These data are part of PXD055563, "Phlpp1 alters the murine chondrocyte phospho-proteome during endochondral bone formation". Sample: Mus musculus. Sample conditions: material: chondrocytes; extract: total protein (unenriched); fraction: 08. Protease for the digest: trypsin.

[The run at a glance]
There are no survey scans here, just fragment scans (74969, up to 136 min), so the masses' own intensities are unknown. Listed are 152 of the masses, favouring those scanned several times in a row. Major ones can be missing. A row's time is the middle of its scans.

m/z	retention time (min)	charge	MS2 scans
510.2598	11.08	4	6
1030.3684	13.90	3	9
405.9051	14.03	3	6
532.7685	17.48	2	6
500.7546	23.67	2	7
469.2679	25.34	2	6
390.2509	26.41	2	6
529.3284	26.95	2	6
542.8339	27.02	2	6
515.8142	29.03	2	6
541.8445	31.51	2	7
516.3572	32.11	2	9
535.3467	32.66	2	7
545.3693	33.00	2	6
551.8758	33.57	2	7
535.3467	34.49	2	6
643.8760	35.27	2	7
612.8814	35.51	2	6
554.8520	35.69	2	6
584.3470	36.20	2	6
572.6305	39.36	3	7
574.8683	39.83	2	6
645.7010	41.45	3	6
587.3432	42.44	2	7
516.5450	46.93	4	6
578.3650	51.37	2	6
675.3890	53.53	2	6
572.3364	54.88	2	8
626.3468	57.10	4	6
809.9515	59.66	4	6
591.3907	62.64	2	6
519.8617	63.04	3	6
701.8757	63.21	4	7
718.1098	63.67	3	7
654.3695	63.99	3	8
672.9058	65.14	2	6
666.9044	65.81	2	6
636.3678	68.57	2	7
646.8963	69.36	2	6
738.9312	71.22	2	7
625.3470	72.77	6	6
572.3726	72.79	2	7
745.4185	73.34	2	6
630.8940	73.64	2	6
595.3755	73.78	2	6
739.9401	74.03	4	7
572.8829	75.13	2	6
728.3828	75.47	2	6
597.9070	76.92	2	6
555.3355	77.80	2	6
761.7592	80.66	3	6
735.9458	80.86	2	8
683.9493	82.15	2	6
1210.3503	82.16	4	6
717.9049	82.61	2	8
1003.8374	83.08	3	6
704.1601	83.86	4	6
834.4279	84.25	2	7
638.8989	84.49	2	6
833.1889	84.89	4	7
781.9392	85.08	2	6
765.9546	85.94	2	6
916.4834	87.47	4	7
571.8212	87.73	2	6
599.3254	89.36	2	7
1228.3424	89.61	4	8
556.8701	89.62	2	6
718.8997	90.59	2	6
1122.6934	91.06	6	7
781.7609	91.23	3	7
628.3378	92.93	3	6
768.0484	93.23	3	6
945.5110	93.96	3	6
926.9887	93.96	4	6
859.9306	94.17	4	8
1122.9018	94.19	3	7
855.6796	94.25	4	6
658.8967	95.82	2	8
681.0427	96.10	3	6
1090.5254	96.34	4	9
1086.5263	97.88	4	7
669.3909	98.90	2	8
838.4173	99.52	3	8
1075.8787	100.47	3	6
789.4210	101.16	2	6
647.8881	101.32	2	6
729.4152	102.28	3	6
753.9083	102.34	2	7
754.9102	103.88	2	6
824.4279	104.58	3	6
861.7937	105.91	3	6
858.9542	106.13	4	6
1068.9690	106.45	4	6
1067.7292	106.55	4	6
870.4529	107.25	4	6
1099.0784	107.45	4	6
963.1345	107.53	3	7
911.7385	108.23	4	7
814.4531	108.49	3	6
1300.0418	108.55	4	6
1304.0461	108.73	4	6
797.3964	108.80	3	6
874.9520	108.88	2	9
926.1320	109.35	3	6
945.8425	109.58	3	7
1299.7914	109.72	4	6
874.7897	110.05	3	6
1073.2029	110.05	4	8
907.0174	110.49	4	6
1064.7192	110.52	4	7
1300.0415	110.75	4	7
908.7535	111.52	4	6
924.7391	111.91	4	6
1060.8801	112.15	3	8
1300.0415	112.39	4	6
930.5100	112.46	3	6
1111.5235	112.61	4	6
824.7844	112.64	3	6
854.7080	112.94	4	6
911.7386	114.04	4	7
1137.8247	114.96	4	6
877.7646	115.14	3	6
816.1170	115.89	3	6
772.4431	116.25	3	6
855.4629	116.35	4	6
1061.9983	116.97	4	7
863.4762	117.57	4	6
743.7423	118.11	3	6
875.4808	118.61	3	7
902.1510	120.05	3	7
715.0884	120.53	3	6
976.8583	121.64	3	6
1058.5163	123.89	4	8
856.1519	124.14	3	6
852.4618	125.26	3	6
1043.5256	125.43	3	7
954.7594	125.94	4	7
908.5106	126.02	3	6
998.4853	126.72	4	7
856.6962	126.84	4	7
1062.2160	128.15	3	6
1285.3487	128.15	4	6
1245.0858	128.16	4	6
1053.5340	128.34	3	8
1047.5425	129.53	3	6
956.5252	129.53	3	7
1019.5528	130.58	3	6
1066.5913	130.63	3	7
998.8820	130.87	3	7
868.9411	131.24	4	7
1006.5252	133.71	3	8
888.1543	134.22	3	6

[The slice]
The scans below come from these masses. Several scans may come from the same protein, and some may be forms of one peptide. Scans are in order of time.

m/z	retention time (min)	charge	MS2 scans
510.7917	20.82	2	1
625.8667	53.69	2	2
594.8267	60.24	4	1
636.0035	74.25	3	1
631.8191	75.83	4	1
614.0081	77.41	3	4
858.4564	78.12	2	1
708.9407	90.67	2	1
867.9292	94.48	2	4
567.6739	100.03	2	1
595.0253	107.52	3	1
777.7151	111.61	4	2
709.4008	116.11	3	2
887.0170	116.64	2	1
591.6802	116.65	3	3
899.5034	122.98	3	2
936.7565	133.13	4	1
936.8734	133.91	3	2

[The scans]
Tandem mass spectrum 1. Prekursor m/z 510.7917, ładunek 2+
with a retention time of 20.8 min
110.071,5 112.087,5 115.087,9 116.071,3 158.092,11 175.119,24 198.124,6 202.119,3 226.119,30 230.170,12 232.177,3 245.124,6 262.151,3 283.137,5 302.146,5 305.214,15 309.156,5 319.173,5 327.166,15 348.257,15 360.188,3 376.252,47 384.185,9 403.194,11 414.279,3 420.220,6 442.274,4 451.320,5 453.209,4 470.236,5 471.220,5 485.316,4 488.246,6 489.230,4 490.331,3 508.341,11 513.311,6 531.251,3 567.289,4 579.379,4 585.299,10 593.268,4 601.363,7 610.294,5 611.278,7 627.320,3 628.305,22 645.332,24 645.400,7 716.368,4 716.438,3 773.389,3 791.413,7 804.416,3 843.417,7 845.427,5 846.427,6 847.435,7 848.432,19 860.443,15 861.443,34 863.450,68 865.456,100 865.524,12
Fragment matches:
175.12,y1+
262.15,y2+
319.17,y3+
420.22,y4+
645.33,y6+
376.25,b1+
601.36,b3+
158.09,y1-NH3+
245.12,y2-NH3+
302.15,y3-NH3+
403.19,y4-NH3+
531.25,y5-NH3+
627.32,y6-H2O+
628.31,y6-NH3+
348.26,a1+
309.16,int PQT-H2O
327.17,int PQT
384.19,int PQTG
471.22,int PQTGS
112.09,Imm-R-NH3
305.21,cleaved tag
Likeliest peptide: (+304.21)-APQTGSR
Confidence in the match: 98%

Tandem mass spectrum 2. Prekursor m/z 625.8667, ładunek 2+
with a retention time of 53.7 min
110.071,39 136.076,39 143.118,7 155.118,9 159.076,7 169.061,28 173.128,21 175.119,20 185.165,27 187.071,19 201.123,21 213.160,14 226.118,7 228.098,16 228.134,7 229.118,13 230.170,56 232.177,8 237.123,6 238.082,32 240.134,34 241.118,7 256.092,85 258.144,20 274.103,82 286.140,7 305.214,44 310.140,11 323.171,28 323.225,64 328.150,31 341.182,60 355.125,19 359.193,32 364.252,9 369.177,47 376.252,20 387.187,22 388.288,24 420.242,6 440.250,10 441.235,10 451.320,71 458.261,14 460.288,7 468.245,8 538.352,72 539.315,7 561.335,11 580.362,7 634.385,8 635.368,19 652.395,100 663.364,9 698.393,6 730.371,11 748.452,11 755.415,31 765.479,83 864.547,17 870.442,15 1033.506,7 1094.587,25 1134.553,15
Fragment matches:
451.32,y1+
538.35,y2+
652.40,y3+
765.48,y4+
864.55,y5+
187.07,b2+
274.10,b3+
387.19,b4+
634.39,y3-H2O+
635.37,y3-NH3+
748.45,y4-NH3+
169.06,b2-H2O+
256.09,b3-H2O+
369.18,b4-H2O+
468.25,b5-H2O+
159.08,a2+
359.19,a4+
173.13,int SL-CO
185.17,int LV-CO
201.12,int SL
213.16,int LV
228.13,int IN
240.13,int GSL-H2O
258.14,int GSL
305.21,cleaved tag
Likeliest peptide: EGSLVINSK(+304.21)
Confidence in the match: 99%

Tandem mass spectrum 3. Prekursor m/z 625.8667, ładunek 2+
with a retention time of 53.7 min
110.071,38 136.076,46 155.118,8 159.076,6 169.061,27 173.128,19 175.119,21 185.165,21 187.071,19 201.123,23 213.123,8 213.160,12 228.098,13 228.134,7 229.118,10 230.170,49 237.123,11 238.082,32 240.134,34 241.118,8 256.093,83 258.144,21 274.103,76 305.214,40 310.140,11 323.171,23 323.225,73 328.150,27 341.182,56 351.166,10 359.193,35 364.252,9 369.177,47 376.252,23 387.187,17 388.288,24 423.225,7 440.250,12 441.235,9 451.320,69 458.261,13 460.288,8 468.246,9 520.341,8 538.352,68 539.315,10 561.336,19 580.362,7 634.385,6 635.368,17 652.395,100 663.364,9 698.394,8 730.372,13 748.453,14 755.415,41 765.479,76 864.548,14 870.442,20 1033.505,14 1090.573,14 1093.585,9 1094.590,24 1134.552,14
Same precursor as scan 2 and at about the same time. The peaks in common include scan 2's b2+, b3+, b4+, y1+, y2+, y3+, y4+ and y5+.
Fragment matches:
451.32,y1+
538.35,y2+
652.40,y3+
765.48,y4+
864.55,y5+
187.07,b2+
274.10,b3+
387.19,b4+
520.34,y2-H2O+
634.39,y3-H2O+
635.37,y3-NH3+
748.45,y4-NH3+
169.06,b2-H2O+
256.09,b3-H2O+
369.18,b4-H2O+
468.25,b5-H2O+
159.08,a2+
359.19,a4+
173.13,int SL-CO
185.17,int LV-CO
201.12,int SL
213.16,int LV
228.13,int IN
240.13,int GSL-H2O
258.14,int GSL
305.21,cleaved tag
Likeliest peptide: EGSLVINSK(+304.21)
Confidence in the match: 99%

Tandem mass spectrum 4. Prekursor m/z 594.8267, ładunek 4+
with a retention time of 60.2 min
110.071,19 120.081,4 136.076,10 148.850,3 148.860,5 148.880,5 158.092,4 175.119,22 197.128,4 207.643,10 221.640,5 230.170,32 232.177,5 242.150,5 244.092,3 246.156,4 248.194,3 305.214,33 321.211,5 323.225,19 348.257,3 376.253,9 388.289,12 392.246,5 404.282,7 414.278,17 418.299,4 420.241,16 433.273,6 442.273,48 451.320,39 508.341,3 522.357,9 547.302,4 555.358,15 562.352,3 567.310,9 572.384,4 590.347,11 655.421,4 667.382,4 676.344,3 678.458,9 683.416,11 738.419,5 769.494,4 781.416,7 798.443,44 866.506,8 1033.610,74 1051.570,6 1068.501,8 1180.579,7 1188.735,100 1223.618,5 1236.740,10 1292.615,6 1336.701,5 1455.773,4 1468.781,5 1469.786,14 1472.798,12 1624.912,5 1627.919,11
Fragment matches:
451.32,y1+
678.46,y3+
1051.57,y6+
1223.62,y8+
1336.70,y9+
442.27,b1+
221.64,b1++
555.36,b2+
683.42,b3+
798.44,b4+
781.42,b4-NH3+
414.28,a1+
655.42,a3+
110.07,Imm-H
305.21,cleaved tag
Likeliest peptide: (+304.21)-HLQDLQLGDEEDARK(+304.21) via the M+1 peak
Confidence in the match: 95%

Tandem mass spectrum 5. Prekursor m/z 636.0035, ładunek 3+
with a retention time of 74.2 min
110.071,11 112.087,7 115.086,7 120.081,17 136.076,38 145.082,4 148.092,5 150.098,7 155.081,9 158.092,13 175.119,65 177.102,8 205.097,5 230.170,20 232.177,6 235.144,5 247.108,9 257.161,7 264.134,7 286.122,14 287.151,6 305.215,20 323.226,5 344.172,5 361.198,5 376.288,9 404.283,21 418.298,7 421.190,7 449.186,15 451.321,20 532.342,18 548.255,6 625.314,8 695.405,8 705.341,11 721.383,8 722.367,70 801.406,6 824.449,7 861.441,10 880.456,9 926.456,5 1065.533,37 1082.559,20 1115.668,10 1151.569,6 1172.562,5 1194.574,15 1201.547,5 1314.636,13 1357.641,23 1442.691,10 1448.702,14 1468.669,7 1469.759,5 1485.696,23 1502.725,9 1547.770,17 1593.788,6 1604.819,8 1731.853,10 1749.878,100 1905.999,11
Fragment matches:
175.12,y1+
625.31,y5+
722.37,y6+
1082.56,y9+
1502.73,y12+
404.28,b1+
532.34,b2+
695.41,b3+
824.45,b4+
1469.76,b10+
158.09,y1-NH3+
257.16,y2-NH3+
705.34,y6-NH3+
861.44,y7-NH3+
1065.53,y9-NH3+
1194.57,y10-NH3+
1357.64,y11-NH3+
1485.70,y12-NH3+
376.29,a1+
1906.00,parent+
155.08,int PG
177.10,int GF-CO
205.10,int GF
286.12,int PGM
361.20,int GFR
449.19,int PGMY
548.26,int PGMYV
112.09,Imm-R-NH3
120.08,Imm-F
136.08,Imm-Y
305.22,cleaved tag
Likeliest peptide: (+304.21)-VQYEGFRPGMYVR
Confidence in the match: 99%

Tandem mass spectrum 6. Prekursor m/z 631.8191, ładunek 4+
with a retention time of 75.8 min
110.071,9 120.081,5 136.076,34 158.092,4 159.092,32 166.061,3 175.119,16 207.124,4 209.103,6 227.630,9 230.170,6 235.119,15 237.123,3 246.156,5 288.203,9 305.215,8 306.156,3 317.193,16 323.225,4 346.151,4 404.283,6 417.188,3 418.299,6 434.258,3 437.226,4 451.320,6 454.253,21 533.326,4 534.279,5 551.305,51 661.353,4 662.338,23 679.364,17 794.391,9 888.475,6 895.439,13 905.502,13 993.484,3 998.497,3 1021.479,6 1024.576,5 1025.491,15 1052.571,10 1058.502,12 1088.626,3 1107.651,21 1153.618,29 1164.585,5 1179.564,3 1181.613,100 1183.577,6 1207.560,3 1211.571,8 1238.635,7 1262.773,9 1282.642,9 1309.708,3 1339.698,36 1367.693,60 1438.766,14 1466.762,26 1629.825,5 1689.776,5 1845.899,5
Fragment matches:
175.12,y1+
246.16,y2+
317.19,y3+
454.25,y4+
227.63,y4++
551.31,y5+
679.36,y6+
794.39,y7+
895.44,y8+
1058.50,y9+
404.28,b1+
905.50,b5+
1052.57,b6+
1181.61,b7+
1367.69,b8+
1466.76,b9+
1629.83,b10+
1845.90,b12+
158.09,y1-NH3+
437.23,y4-NH3+
534.28,y5-NH3+
662.34,y6-NH3+
888.48,b5-NH3+
1164.59,b7-NH3+
1024.58,a6+
1153.62,a7+
1339.70,a8+
1438.77,a9+
207.12,int PH-CO
209.10,int HA
235.12,int PH
306.16,int PHA
110.07,Imm-H
120.08,Imm-F
136.08,Imm-Y
159.09,Imm-W
305.22,cleaved tag
Likeliest peptide: (+304.21)-VSREEFEWVYTDQPHAAR
Confidence in the match: 99%

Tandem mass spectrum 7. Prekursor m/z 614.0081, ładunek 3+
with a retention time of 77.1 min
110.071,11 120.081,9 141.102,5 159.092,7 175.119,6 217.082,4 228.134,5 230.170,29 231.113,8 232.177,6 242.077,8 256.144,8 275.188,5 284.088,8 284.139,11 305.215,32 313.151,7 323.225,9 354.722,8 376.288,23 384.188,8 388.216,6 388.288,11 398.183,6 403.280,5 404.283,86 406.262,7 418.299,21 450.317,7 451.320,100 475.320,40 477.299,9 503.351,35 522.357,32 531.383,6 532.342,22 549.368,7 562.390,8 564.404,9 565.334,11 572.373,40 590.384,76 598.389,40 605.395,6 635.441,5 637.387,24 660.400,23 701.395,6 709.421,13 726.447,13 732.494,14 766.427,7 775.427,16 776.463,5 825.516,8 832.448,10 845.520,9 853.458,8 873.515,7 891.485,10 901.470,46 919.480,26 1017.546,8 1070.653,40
Fragment matches:
451.32,y1+
522.36,y2+
637.39,y3+
766.43,y4+
853.46,y5+
404.28,b1+
503.35,b2+
590.38,b3+
873.52,b5+
572.37,b3-H2O+
376.29,a1+
562.39,a3+
845.52,a5+
217.08,int SE
256.14,int PW-CO
284.14,int PW
398.18,int PWN
159.09,Imm-W
305.22,cleaved tag
Likeliest peptide: (+304.21)-VVSPWNSEDAK(+304.21)
Confidence in the match: 99%

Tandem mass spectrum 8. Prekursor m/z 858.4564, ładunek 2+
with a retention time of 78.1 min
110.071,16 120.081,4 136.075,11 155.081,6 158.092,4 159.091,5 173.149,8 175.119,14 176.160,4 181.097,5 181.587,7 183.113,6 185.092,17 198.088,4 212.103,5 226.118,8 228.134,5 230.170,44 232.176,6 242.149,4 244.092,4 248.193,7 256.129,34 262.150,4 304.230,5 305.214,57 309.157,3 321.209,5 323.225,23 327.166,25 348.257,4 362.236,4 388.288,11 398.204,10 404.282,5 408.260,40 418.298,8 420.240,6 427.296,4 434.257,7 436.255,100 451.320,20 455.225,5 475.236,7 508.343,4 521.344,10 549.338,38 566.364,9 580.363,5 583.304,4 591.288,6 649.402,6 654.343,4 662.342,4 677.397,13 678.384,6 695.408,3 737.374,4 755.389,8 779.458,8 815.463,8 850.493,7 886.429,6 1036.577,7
Fragment matches:
451.32,y1+
580.36,y2+
779.46,y4+
850.49,y5+
1036.58,y6+
185.09,b2+
256.13,b3+
327.17,b4+
398.20,b5+
455.23,b6+
309.16,b4-H2O+
591.29,b8-H2O+
228.13,a3+
212.10,int GPG
226.12,int AGP
159.09,Imm-W
305.21,cleaved tag
Likeliest peptide: (+42.01)-AAAAAGPGAWAAQEK(+304.21)
Confidence in the match: 95%

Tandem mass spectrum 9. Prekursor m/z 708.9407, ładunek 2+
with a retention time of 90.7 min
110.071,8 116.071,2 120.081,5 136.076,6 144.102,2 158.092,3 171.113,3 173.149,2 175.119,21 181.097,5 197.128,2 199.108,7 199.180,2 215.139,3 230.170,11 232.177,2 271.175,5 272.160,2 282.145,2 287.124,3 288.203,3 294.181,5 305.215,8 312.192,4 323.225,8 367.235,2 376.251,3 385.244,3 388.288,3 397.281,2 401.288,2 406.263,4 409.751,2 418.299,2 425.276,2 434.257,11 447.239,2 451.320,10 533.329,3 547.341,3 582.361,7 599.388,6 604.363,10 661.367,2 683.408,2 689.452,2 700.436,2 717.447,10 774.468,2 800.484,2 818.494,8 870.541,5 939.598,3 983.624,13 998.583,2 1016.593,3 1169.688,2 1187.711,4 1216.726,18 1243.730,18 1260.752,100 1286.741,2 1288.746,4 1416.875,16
Fragment matches:
175.12,y1+
288.20,y2+
401.29,y3+
599.39,y5+
700.44,y6+
870.54,y8+
983.62,y9+
434.26,b1+
547.34,b2+
604.36,b3+
717.45,b4+
818.49,b5+
1016.59,b7+
158.09,y1-NH3+
271.18,y2-NH3+
582.36,y5-NH3+
683.41,y6-NH3+
800.48,b5-H2O+
998.58,b7-H2O+
406.26,a1+
689.45,a4+
1416.88,parent+
272.16,int GIT
294.18,int ITP-H2O
312.19,int ITP
385.24,int LGIT
425.28,int PTII
305.22,cleaved tag
Likeliest peptide: (+304.21)-ELGITPTIIR
Confidence in the match: 99%

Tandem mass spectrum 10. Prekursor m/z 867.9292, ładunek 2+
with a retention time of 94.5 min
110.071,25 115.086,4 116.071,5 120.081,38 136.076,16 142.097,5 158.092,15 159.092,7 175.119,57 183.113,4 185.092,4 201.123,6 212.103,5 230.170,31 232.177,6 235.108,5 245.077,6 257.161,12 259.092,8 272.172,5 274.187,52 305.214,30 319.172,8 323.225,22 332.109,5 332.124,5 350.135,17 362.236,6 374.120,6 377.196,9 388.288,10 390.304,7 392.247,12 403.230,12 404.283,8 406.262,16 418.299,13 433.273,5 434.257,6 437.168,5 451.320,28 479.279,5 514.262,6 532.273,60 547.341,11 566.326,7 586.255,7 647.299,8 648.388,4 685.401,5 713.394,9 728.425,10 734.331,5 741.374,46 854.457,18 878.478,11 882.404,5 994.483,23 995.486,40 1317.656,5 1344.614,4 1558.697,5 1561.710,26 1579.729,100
Fragment matches:
175.12,y1+
274.19,y2+
403.23,y3+
532.27,y4+
647.30,y5+
734.33,y6+
994.48,y8+
392.25,b1+
479.28,b2+
741.37,b4+
854.46,b5+
158.09,y1-NH3+
257.16,y2-NH3+
514.26,y4-H2O+
332.11,int SDE
332.12,int SFD-H2O
350.14,int SFD
374.12,int DEE
120.08,Imm-F
305.21,cleaved tag
Likeliest peptide: (+304.21)-SSFDIFSDEEVR
Confidence in the match: 99%

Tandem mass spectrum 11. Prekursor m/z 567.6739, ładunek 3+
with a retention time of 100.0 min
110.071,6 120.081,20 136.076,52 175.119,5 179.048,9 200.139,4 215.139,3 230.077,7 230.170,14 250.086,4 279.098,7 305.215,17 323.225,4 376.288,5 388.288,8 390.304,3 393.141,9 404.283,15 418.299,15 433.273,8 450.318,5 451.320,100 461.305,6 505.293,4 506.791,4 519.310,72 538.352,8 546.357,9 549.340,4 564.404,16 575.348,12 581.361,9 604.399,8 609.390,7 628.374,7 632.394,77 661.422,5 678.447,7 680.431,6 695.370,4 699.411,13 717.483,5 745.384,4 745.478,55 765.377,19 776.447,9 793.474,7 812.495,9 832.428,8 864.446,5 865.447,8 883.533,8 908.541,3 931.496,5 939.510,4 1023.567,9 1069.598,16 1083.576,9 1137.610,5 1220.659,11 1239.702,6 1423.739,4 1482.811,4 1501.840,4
Fragment matches:
451.32,y1+
564.40,y2+
678.45,y3+
793.47,y4+
404.28,b1+
519.31,b2+
632.39,b3+
745.48,b4+
908.54,b5+
1023.57,b6+
1137.61,b7+
661.42,y3-NH3+
776.45,y4-NH3+
939.51,y5-NH3+
376.29,a1+
604.40,a3+
717.48,a4+
230.08,int N(+0.98)N
279.10,int YN(+0.98)
393.14,int YN(+0.98)N
136.08,Imm-Y
305.22,cleaved tag
Likeliest peptide: (+304.21)-VDILYN(+0.98)NIK(+304.21)
Confidence in the match: 99%

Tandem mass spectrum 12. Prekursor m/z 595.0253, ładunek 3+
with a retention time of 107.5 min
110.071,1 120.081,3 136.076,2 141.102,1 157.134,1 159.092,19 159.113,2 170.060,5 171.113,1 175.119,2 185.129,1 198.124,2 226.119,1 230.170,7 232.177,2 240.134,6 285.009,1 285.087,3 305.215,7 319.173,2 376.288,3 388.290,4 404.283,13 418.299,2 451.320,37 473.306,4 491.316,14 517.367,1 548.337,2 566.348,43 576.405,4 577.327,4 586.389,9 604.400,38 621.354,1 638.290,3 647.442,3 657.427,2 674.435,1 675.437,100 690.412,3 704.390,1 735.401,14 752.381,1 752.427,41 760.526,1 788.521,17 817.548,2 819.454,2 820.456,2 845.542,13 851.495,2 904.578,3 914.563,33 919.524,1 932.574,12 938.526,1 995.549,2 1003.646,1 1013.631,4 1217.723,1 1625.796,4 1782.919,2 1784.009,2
Fragment matches:
451.32,y1+
566.35,y2+
752.43,y3+
851.50,y4+
938.53,y5+
995.55,y6+
404.28,b1+
491.32,b2+
604.40,b3+
675.44,b4+
788.52,b5+
845.54,b6+
932.57,b7+
1217.72,b9+
548.34,y2-H2O+
735.40,y3-NH3+
473.31,b2-H2O+
586.39,b3-H2O+
657.43,b4-H2O+
914.56,b7-H2O+
1013.63,b8-H2O+
376.29,a1+
576.41,a3+
647.44,a4+
760.53,a5+
817.55,a6+
904.58,a7+
157.13,int LA-CO
171.11,int LG
185.13,int LA
159.09,Imm-W
305.22,cleaved tag
Likeliest peptide: (+304.21)-VSLALGSVWDK(+304.21)
Confidence in the match: 99%

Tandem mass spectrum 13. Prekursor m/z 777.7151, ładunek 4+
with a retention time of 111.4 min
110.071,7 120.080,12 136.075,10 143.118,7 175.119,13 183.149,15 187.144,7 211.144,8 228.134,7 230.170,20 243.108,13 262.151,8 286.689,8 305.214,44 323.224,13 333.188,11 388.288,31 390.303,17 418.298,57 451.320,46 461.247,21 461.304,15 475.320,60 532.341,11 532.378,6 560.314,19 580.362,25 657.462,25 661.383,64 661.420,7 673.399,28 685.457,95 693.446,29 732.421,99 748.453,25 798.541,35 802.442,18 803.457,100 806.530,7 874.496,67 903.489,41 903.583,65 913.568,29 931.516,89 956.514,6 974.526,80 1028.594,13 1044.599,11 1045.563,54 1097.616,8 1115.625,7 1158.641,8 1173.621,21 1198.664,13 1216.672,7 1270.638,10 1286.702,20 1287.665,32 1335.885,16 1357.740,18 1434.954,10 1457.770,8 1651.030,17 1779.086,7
Fragment matches:
451.32,y1+
580.36,y2+
693.45,y3+
806.53,y4+
903.58,y5+
1335.89,y6+
1434.95,y7+
1651.03,y9+
1779.09,y10+
418.30,b1+
475.32,b2+
685.46,b4+
798.54,b5+
913.57,b6+
1028.59,b7+
1115.63,b8+
1216.67,b9+
1097.62,b8-H2O+
1198.66,b9-H2O+
390.30,a1+
657.46,a4+
661.42,int EVK(+304.21)
748.45,int SEVK(+304.21)
305.21,cleaved tag
Likeliest peptide: (+304.21)-IGPILDN(+0.98)STLQSEVK(+304.21)PILEK(+304.21)
Confidence in the match: 99%

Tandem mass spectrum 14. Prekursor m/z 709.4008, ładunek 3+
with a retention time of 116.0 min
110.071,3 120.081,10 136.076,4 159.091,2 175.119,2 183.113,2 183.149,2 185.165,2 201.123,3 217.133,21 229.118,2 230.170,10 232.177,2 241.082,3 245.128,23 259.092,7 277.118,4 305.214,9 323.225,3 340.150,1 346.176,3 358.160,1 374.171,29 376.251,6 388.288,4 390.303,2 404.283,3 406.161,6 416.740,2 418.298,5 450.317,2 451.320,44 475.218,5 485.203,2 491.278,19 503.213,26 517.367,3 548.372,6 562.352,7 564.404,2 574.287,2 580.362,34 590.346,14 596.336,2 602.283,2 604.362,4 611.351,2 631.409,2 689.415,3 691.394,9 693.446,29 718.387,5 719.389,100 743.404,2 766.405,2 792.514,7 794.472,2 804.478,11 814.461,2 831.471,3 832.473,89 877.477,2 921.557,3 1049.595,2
Fragment matches:
451.32,y1+
580.36,y2+
693.45,y3+
792.51,y4+
921.56,y5+
376.25,b1+
491.28,b2+
590.35,b3+
719.39,b4+
832.47,b5+
814.46,b5-H2O+
562.35,a3+
691.39,a4+
804.48,a5+
201.12,int VE-CO
217.13,int PF-CO
229.12,int VE
241.08,int EE-H2O
245.13,int PF
259.09,int EE
277.12,int FE
340.15,int EEV-H2O
358.16,int EEV
374.17,int PFE
406.16,int FEE
503.21,int PFEE
602.28,int PFEEV
120.08,Imm-F
305.21,cleaved tag
Likeliest peptide: (+304.21)-ADVEIPFEEVLEK(+304.21)
Confidence in the match: 99%

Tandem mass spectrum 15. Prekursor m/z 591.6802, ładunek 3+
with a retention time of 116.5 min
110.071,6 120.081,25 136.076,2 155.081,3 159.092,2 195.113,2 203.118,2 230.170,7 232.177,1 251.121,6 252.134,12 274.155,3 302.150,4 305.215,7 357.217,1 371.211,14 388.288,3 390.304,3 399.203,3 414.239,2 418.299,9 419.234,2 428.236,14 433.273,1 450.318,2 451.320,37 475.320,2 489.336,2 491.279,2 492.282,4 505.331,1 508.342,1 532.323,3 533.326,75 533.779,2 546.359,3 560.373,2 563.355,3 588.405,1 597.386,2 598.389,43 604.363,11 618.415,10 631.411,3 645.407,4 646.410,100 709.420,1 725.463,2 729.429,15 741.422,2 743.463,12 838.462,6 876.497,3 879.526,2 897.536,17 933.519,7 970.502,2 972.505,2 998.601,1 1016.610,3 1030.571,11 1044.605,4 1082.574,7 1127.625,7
Fragment matches:
451.32,y1+
598.39,y2+
729.43,y3+
876.50,y4+
933.52,y5+
1030.57,y6+
1127.63,y7+
414.24,y8+++
418.30,b1+
533.33,b2+
646.41,b3+
743.46,b4+
897.54,b6+
1044.61,b7+
879.53,b6-H2O+
390.30,a1+
505.33,a2+
618.42,a3+
1016.61,a7+
155.08,int PG
195.11,int PP
252.13,int PPG
302.15,int PGF
399.20,int PPGF
120.08,Imm-F
305.22,cleaved tag
Likeliest peptide: (+304.21)-LDLPPGFMFK(+304.21)
Confidence in the match: 99%

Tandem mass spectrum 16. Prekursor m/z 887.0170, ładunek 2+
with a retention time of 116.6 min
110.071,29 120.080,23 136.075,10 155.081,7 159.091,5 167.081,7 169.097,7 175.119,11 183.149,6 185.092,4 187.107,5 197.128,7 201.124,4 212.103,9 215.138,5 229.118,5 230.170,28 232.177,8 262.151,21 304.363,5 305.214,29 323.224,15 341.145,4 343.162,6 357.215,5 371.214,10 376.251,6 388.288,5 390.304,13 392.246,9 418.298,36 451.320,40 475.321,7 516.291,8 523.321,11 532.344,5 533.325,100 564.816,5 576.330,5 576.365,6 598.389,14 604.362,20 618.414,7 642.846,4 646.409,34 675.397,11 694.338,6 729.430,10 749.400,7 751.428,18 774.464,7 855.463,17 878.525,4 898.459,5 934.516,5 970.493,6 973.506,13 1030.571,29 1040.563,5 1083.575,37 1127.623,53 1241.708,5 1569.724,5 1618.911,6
Same neutral mass as scan 15, in a different charge state and at about the same time. Recurring here: scan 15's b1+, b2+, b3+, y1+, y2+, y3+, y6+ and y7+.
Fragment matches:
451.32,y1+
598.39,y2+
729.43,y3+
1030.57,y6+
1127.62,y7+
418.30,b1+
533.33,b2+
646.41,b3+
390.30,a1+
618.41,a3+
155.08,int PG
201.12,int DL-CO
229.12,int DL
120.08,Imm-F
305.21,cleaved tag
Likeliest peptide: (+304.21)-LDLPPGFMFK(+304.21)
Confidence in the match: 99%

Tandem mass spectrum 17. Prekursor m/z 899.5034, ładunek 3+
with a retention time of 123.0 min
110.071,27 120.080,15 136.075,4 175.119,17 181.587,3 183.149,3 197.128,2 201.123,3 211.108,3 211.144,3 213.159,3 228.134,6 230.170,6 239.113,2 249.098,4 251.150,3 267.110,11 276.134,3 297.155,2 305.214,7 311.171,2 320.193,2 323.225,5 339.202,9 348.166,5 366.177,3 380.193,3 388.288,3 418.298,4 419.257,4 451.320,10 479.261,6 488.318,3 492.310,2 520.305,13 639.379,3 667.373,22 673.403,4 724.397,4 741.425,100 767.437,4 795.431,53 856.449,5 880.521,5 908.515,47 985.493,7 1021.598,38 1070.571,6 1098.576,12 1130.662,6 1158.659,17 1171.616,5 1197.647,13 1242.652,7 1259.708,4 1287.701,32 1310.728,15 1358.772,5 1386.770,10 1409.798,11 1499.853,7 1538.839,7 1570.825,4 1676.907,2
Fragment matches:
175.12,y1+
741.43,y6+
856.45,y7+
985.49,y8+
1098.58,y9+
1197.65,y10+
1310.73,y11+
1409.80,y12+
1538.84,y13+
419.26,b1+
520.31,b2+
667.37,b3+
795.43,b4+
908.52,b5+
1021.60,b6+
1158.66,b7+
1287.70,b8+
1386.77,b9+
1499.85,b10+
724.40,y6-NH3+
492.31,a2+
639.38,a3+
767.44,a4+
880.52,a5+
1130.66,a7+
1259.71,a8+
1358.77,a9+
183.15,int PI-CO
211.14,int PI
213.16,int VL
228.13,int QV
239.11,int HE-CO
249.10,int HE-H2O
251.15,int LH
267.11,int HE
276.13,int FQ
339.20,int PIQ
348.17,int HEV-H2O
366.18,int HEV
380.19,int LHE
479.26,int LHEV
110.07,Imm-H
120.08,Imm-F
305.21,cleaved tag
Likeliest peptide: (+304.21)-NTFQLLHEVLVIEDPIQVER
Confidence in the match: 99%

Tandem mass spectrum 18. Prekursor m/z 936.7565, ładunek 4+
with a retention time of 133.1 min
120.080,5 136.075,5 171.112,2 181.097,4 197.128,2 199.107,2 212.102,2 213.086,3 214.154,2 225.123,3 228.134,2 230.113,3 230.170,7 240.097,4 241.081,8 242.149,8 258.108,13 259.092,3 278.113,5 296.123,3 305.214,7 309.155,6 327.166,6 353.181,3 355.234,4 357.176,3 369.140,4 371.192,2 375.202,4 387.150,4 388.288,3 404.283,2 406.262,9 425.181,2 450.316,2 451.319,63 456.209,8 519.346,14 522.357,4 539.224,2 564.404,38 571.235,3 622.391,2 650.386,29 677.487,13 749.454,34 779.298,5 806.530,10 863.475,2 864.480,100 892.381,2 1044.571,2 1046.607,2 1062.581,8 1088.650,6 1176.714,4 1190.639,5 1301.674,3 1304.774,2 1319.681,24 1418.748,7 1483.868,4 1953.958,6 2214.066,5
Fragment matches:
451.32,y1+
564.40,y2+
677.49,y3+
806.53,y4+
1176.71,y7+
1304.77,y8+
406.26,b1+
519.35,b2+
650.39,b3+
749.45,b4+
864.48,b5+
1062.58,b7+
1190.64,b8+
1319.68,b9+
1418.75,b10+
2214.07,b16+
1046.61,y6-NH3+
1044.57,b7-H2O+
1301.67,b9-H2O+
622.39,a3+
171.11,int PT-CO
181.10,int PT-H2O
199.11,int PT
212.10,int TQ-H2O
213.09,int DP
214.15,int LQ-CO
228.13,int VQ
230.11,int TQ
240.10,int QE-H2O
241.08,int EE-H2O
242.15,int LQ
258.11,int QE
259.09,int EE
278.11,int NY
309.16,int PTQ-H2O
327.17,int PTQ
353.18,int LQE-H2O
355.23,int LLQ
357.18,int QEV
369.14,int QEE-H2O
371.19,int LQE
375.20,int NFL
387.15,int QEE
425.18,int YNF
456.21,int PTQE
539.22,int NYNF
120.08,Imm-F
136.08,Imm-Y
305.21,cleaved tag
Likeliest peptide: (+304.21)-TLMVDPTQEVQENYNFLLQLQEELLK(+304.21)
Confidence in the match: 99%

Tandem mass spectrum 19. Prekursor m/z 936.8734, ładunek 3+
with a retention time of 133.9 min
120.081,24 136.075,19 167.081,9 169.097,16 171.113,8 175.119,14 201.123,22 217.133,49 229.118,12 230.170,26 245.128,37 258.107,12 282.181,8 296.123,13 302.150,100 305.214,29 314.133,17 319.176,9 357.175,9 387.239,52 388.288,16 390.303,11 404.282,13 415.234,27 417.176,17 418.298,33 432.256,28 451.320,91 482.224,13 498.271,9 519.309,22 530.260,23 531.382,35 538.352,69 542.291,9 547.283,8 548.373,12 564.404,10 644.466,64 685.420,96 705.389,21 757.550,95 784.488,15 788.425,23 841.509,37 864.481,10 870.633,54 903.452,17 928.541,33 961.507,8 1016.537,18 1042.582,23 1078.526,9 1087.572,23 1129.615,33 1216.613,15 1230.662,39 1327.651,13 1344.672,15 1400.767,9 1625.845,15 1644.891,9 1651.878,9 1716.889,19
Fragment matches:
175.12,y1+
432.26,y4+
547.28,y5+
788.43,y7+
903.45,y8+
1016.54,y9+
1087.57,y10+
1216.61,y11+
1344.67,y12+
1625.85,y15+
418.30,b1+
531.38,b2+
644.47,b3+
757.55,b4+
870.63,b5+
415.23,y4-NH3+
530.26,y5-NH3+
1327.65,y12-NH3+
390.30,a1+
282.18,int PAI
296.12,int PTD-H2O
314.13,int PTD
357.18,int LDQ
482.22,int PTDPA
305.21,cleaved tag
Likeliest peptide: (+304.21)-LLLLIPTDPAIQEALDQLDSLGR
Confidence in the match: 99%

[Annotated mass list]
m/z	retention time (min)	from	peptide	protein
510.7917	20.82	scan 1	(+304.21)-APQTGSR	Wfs1
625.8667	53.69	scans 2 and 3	EGSLVINSK(+304.21)	Supt16h
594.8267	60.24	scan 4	(+304.21)-HLQDLQLGDEEDARK(+304.21) via the M+1 peak	Bms1
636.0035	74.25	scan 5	(+304.21)-VQYEGFRPGMYVR	Bms1
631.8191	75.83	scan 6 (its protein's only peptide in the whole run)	(+304.21)-VSREEFEWVYTDQPHAAR	Degs1 (rests on one peptide)
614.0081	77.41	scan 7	(+304.21)-VVSPWNSEDAK(+304.21)	Pdhb
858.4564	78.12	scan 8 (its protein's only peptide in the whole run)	(+42.01)-AAAAAGPGAWAAQEK(+304.21)	Ccz1 (rests on one peptide)
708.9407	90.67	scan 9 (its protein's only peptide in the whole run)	(+304.21)-ELGITPTIIR	Npepl1 (rests on one peptide)
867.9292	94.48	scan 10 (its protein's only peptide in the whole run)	(+304.21)-SSFDIFSDEEVR	Glrx3 (rests on one peptide)
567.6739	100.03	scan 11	(+304.21)-VDILYN(+0.98)NIK(+304.21)	Supt16h
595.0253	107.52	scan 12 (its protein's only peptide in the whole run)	(+304.21)-VSLALGSVWDK(+304.21)	Glucosidase II alpha-subunit (Q9R1N7) (rests on one peptide)
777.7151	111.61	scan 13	(+304.21)-IGPILDN(+0.98)STLQSEVK(+304.21)PILEK(+304.21)	Ppp2r1a
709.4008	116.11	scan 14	(+304.21)-ADVEIPFEEVLEK(+304.21)	Wfs1
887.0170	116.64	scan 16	(+304.21)-LDLPPGFMFK(+304.21)	Bin1
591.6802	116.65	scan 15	(+304.21)-LDLPPGFMFK(+304.21)	Bin1
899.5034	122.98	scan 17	(+304.21)-NTFQLLHEVLVIEDPIQVER	Usp24
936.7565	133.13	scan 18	(+304.21)-TLMVDPTQEVQENYNFLLQLQEELLK(+304.21)	Supt16h
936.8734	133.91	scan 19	(+304.21)-LLLLIPTDPAIQEALDQLDSLGR	Usp24

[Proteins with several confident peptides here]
- Scans 1 and 14: 2 peptides of Wolframin (Wfs1, P56695). These scans cover residues 66-72 and 83-95 of its 890 residues.
- Scans 2, 3, 11 and 18: 3 peptides of FACT complex subunit SPT16 (Supt16h, Q920B9). These scans cover residues 289-314, 358-366 and 697-705 of its 1047 residues.
- Scans 4 and 5: 2 peptides of MKIAA0187 protein (Bms1, Q6ZQH0). These scans cover residues 28-42 and 882-894 of its 1287 residues.
- Scans 17 and 19: 2 peptides of Ubiquitin carboxyl-terminal hydrolase 24 (Usp24, B1AY13). These scans cover residues 1101-1123 and 2448-2467 of its 2617 residues.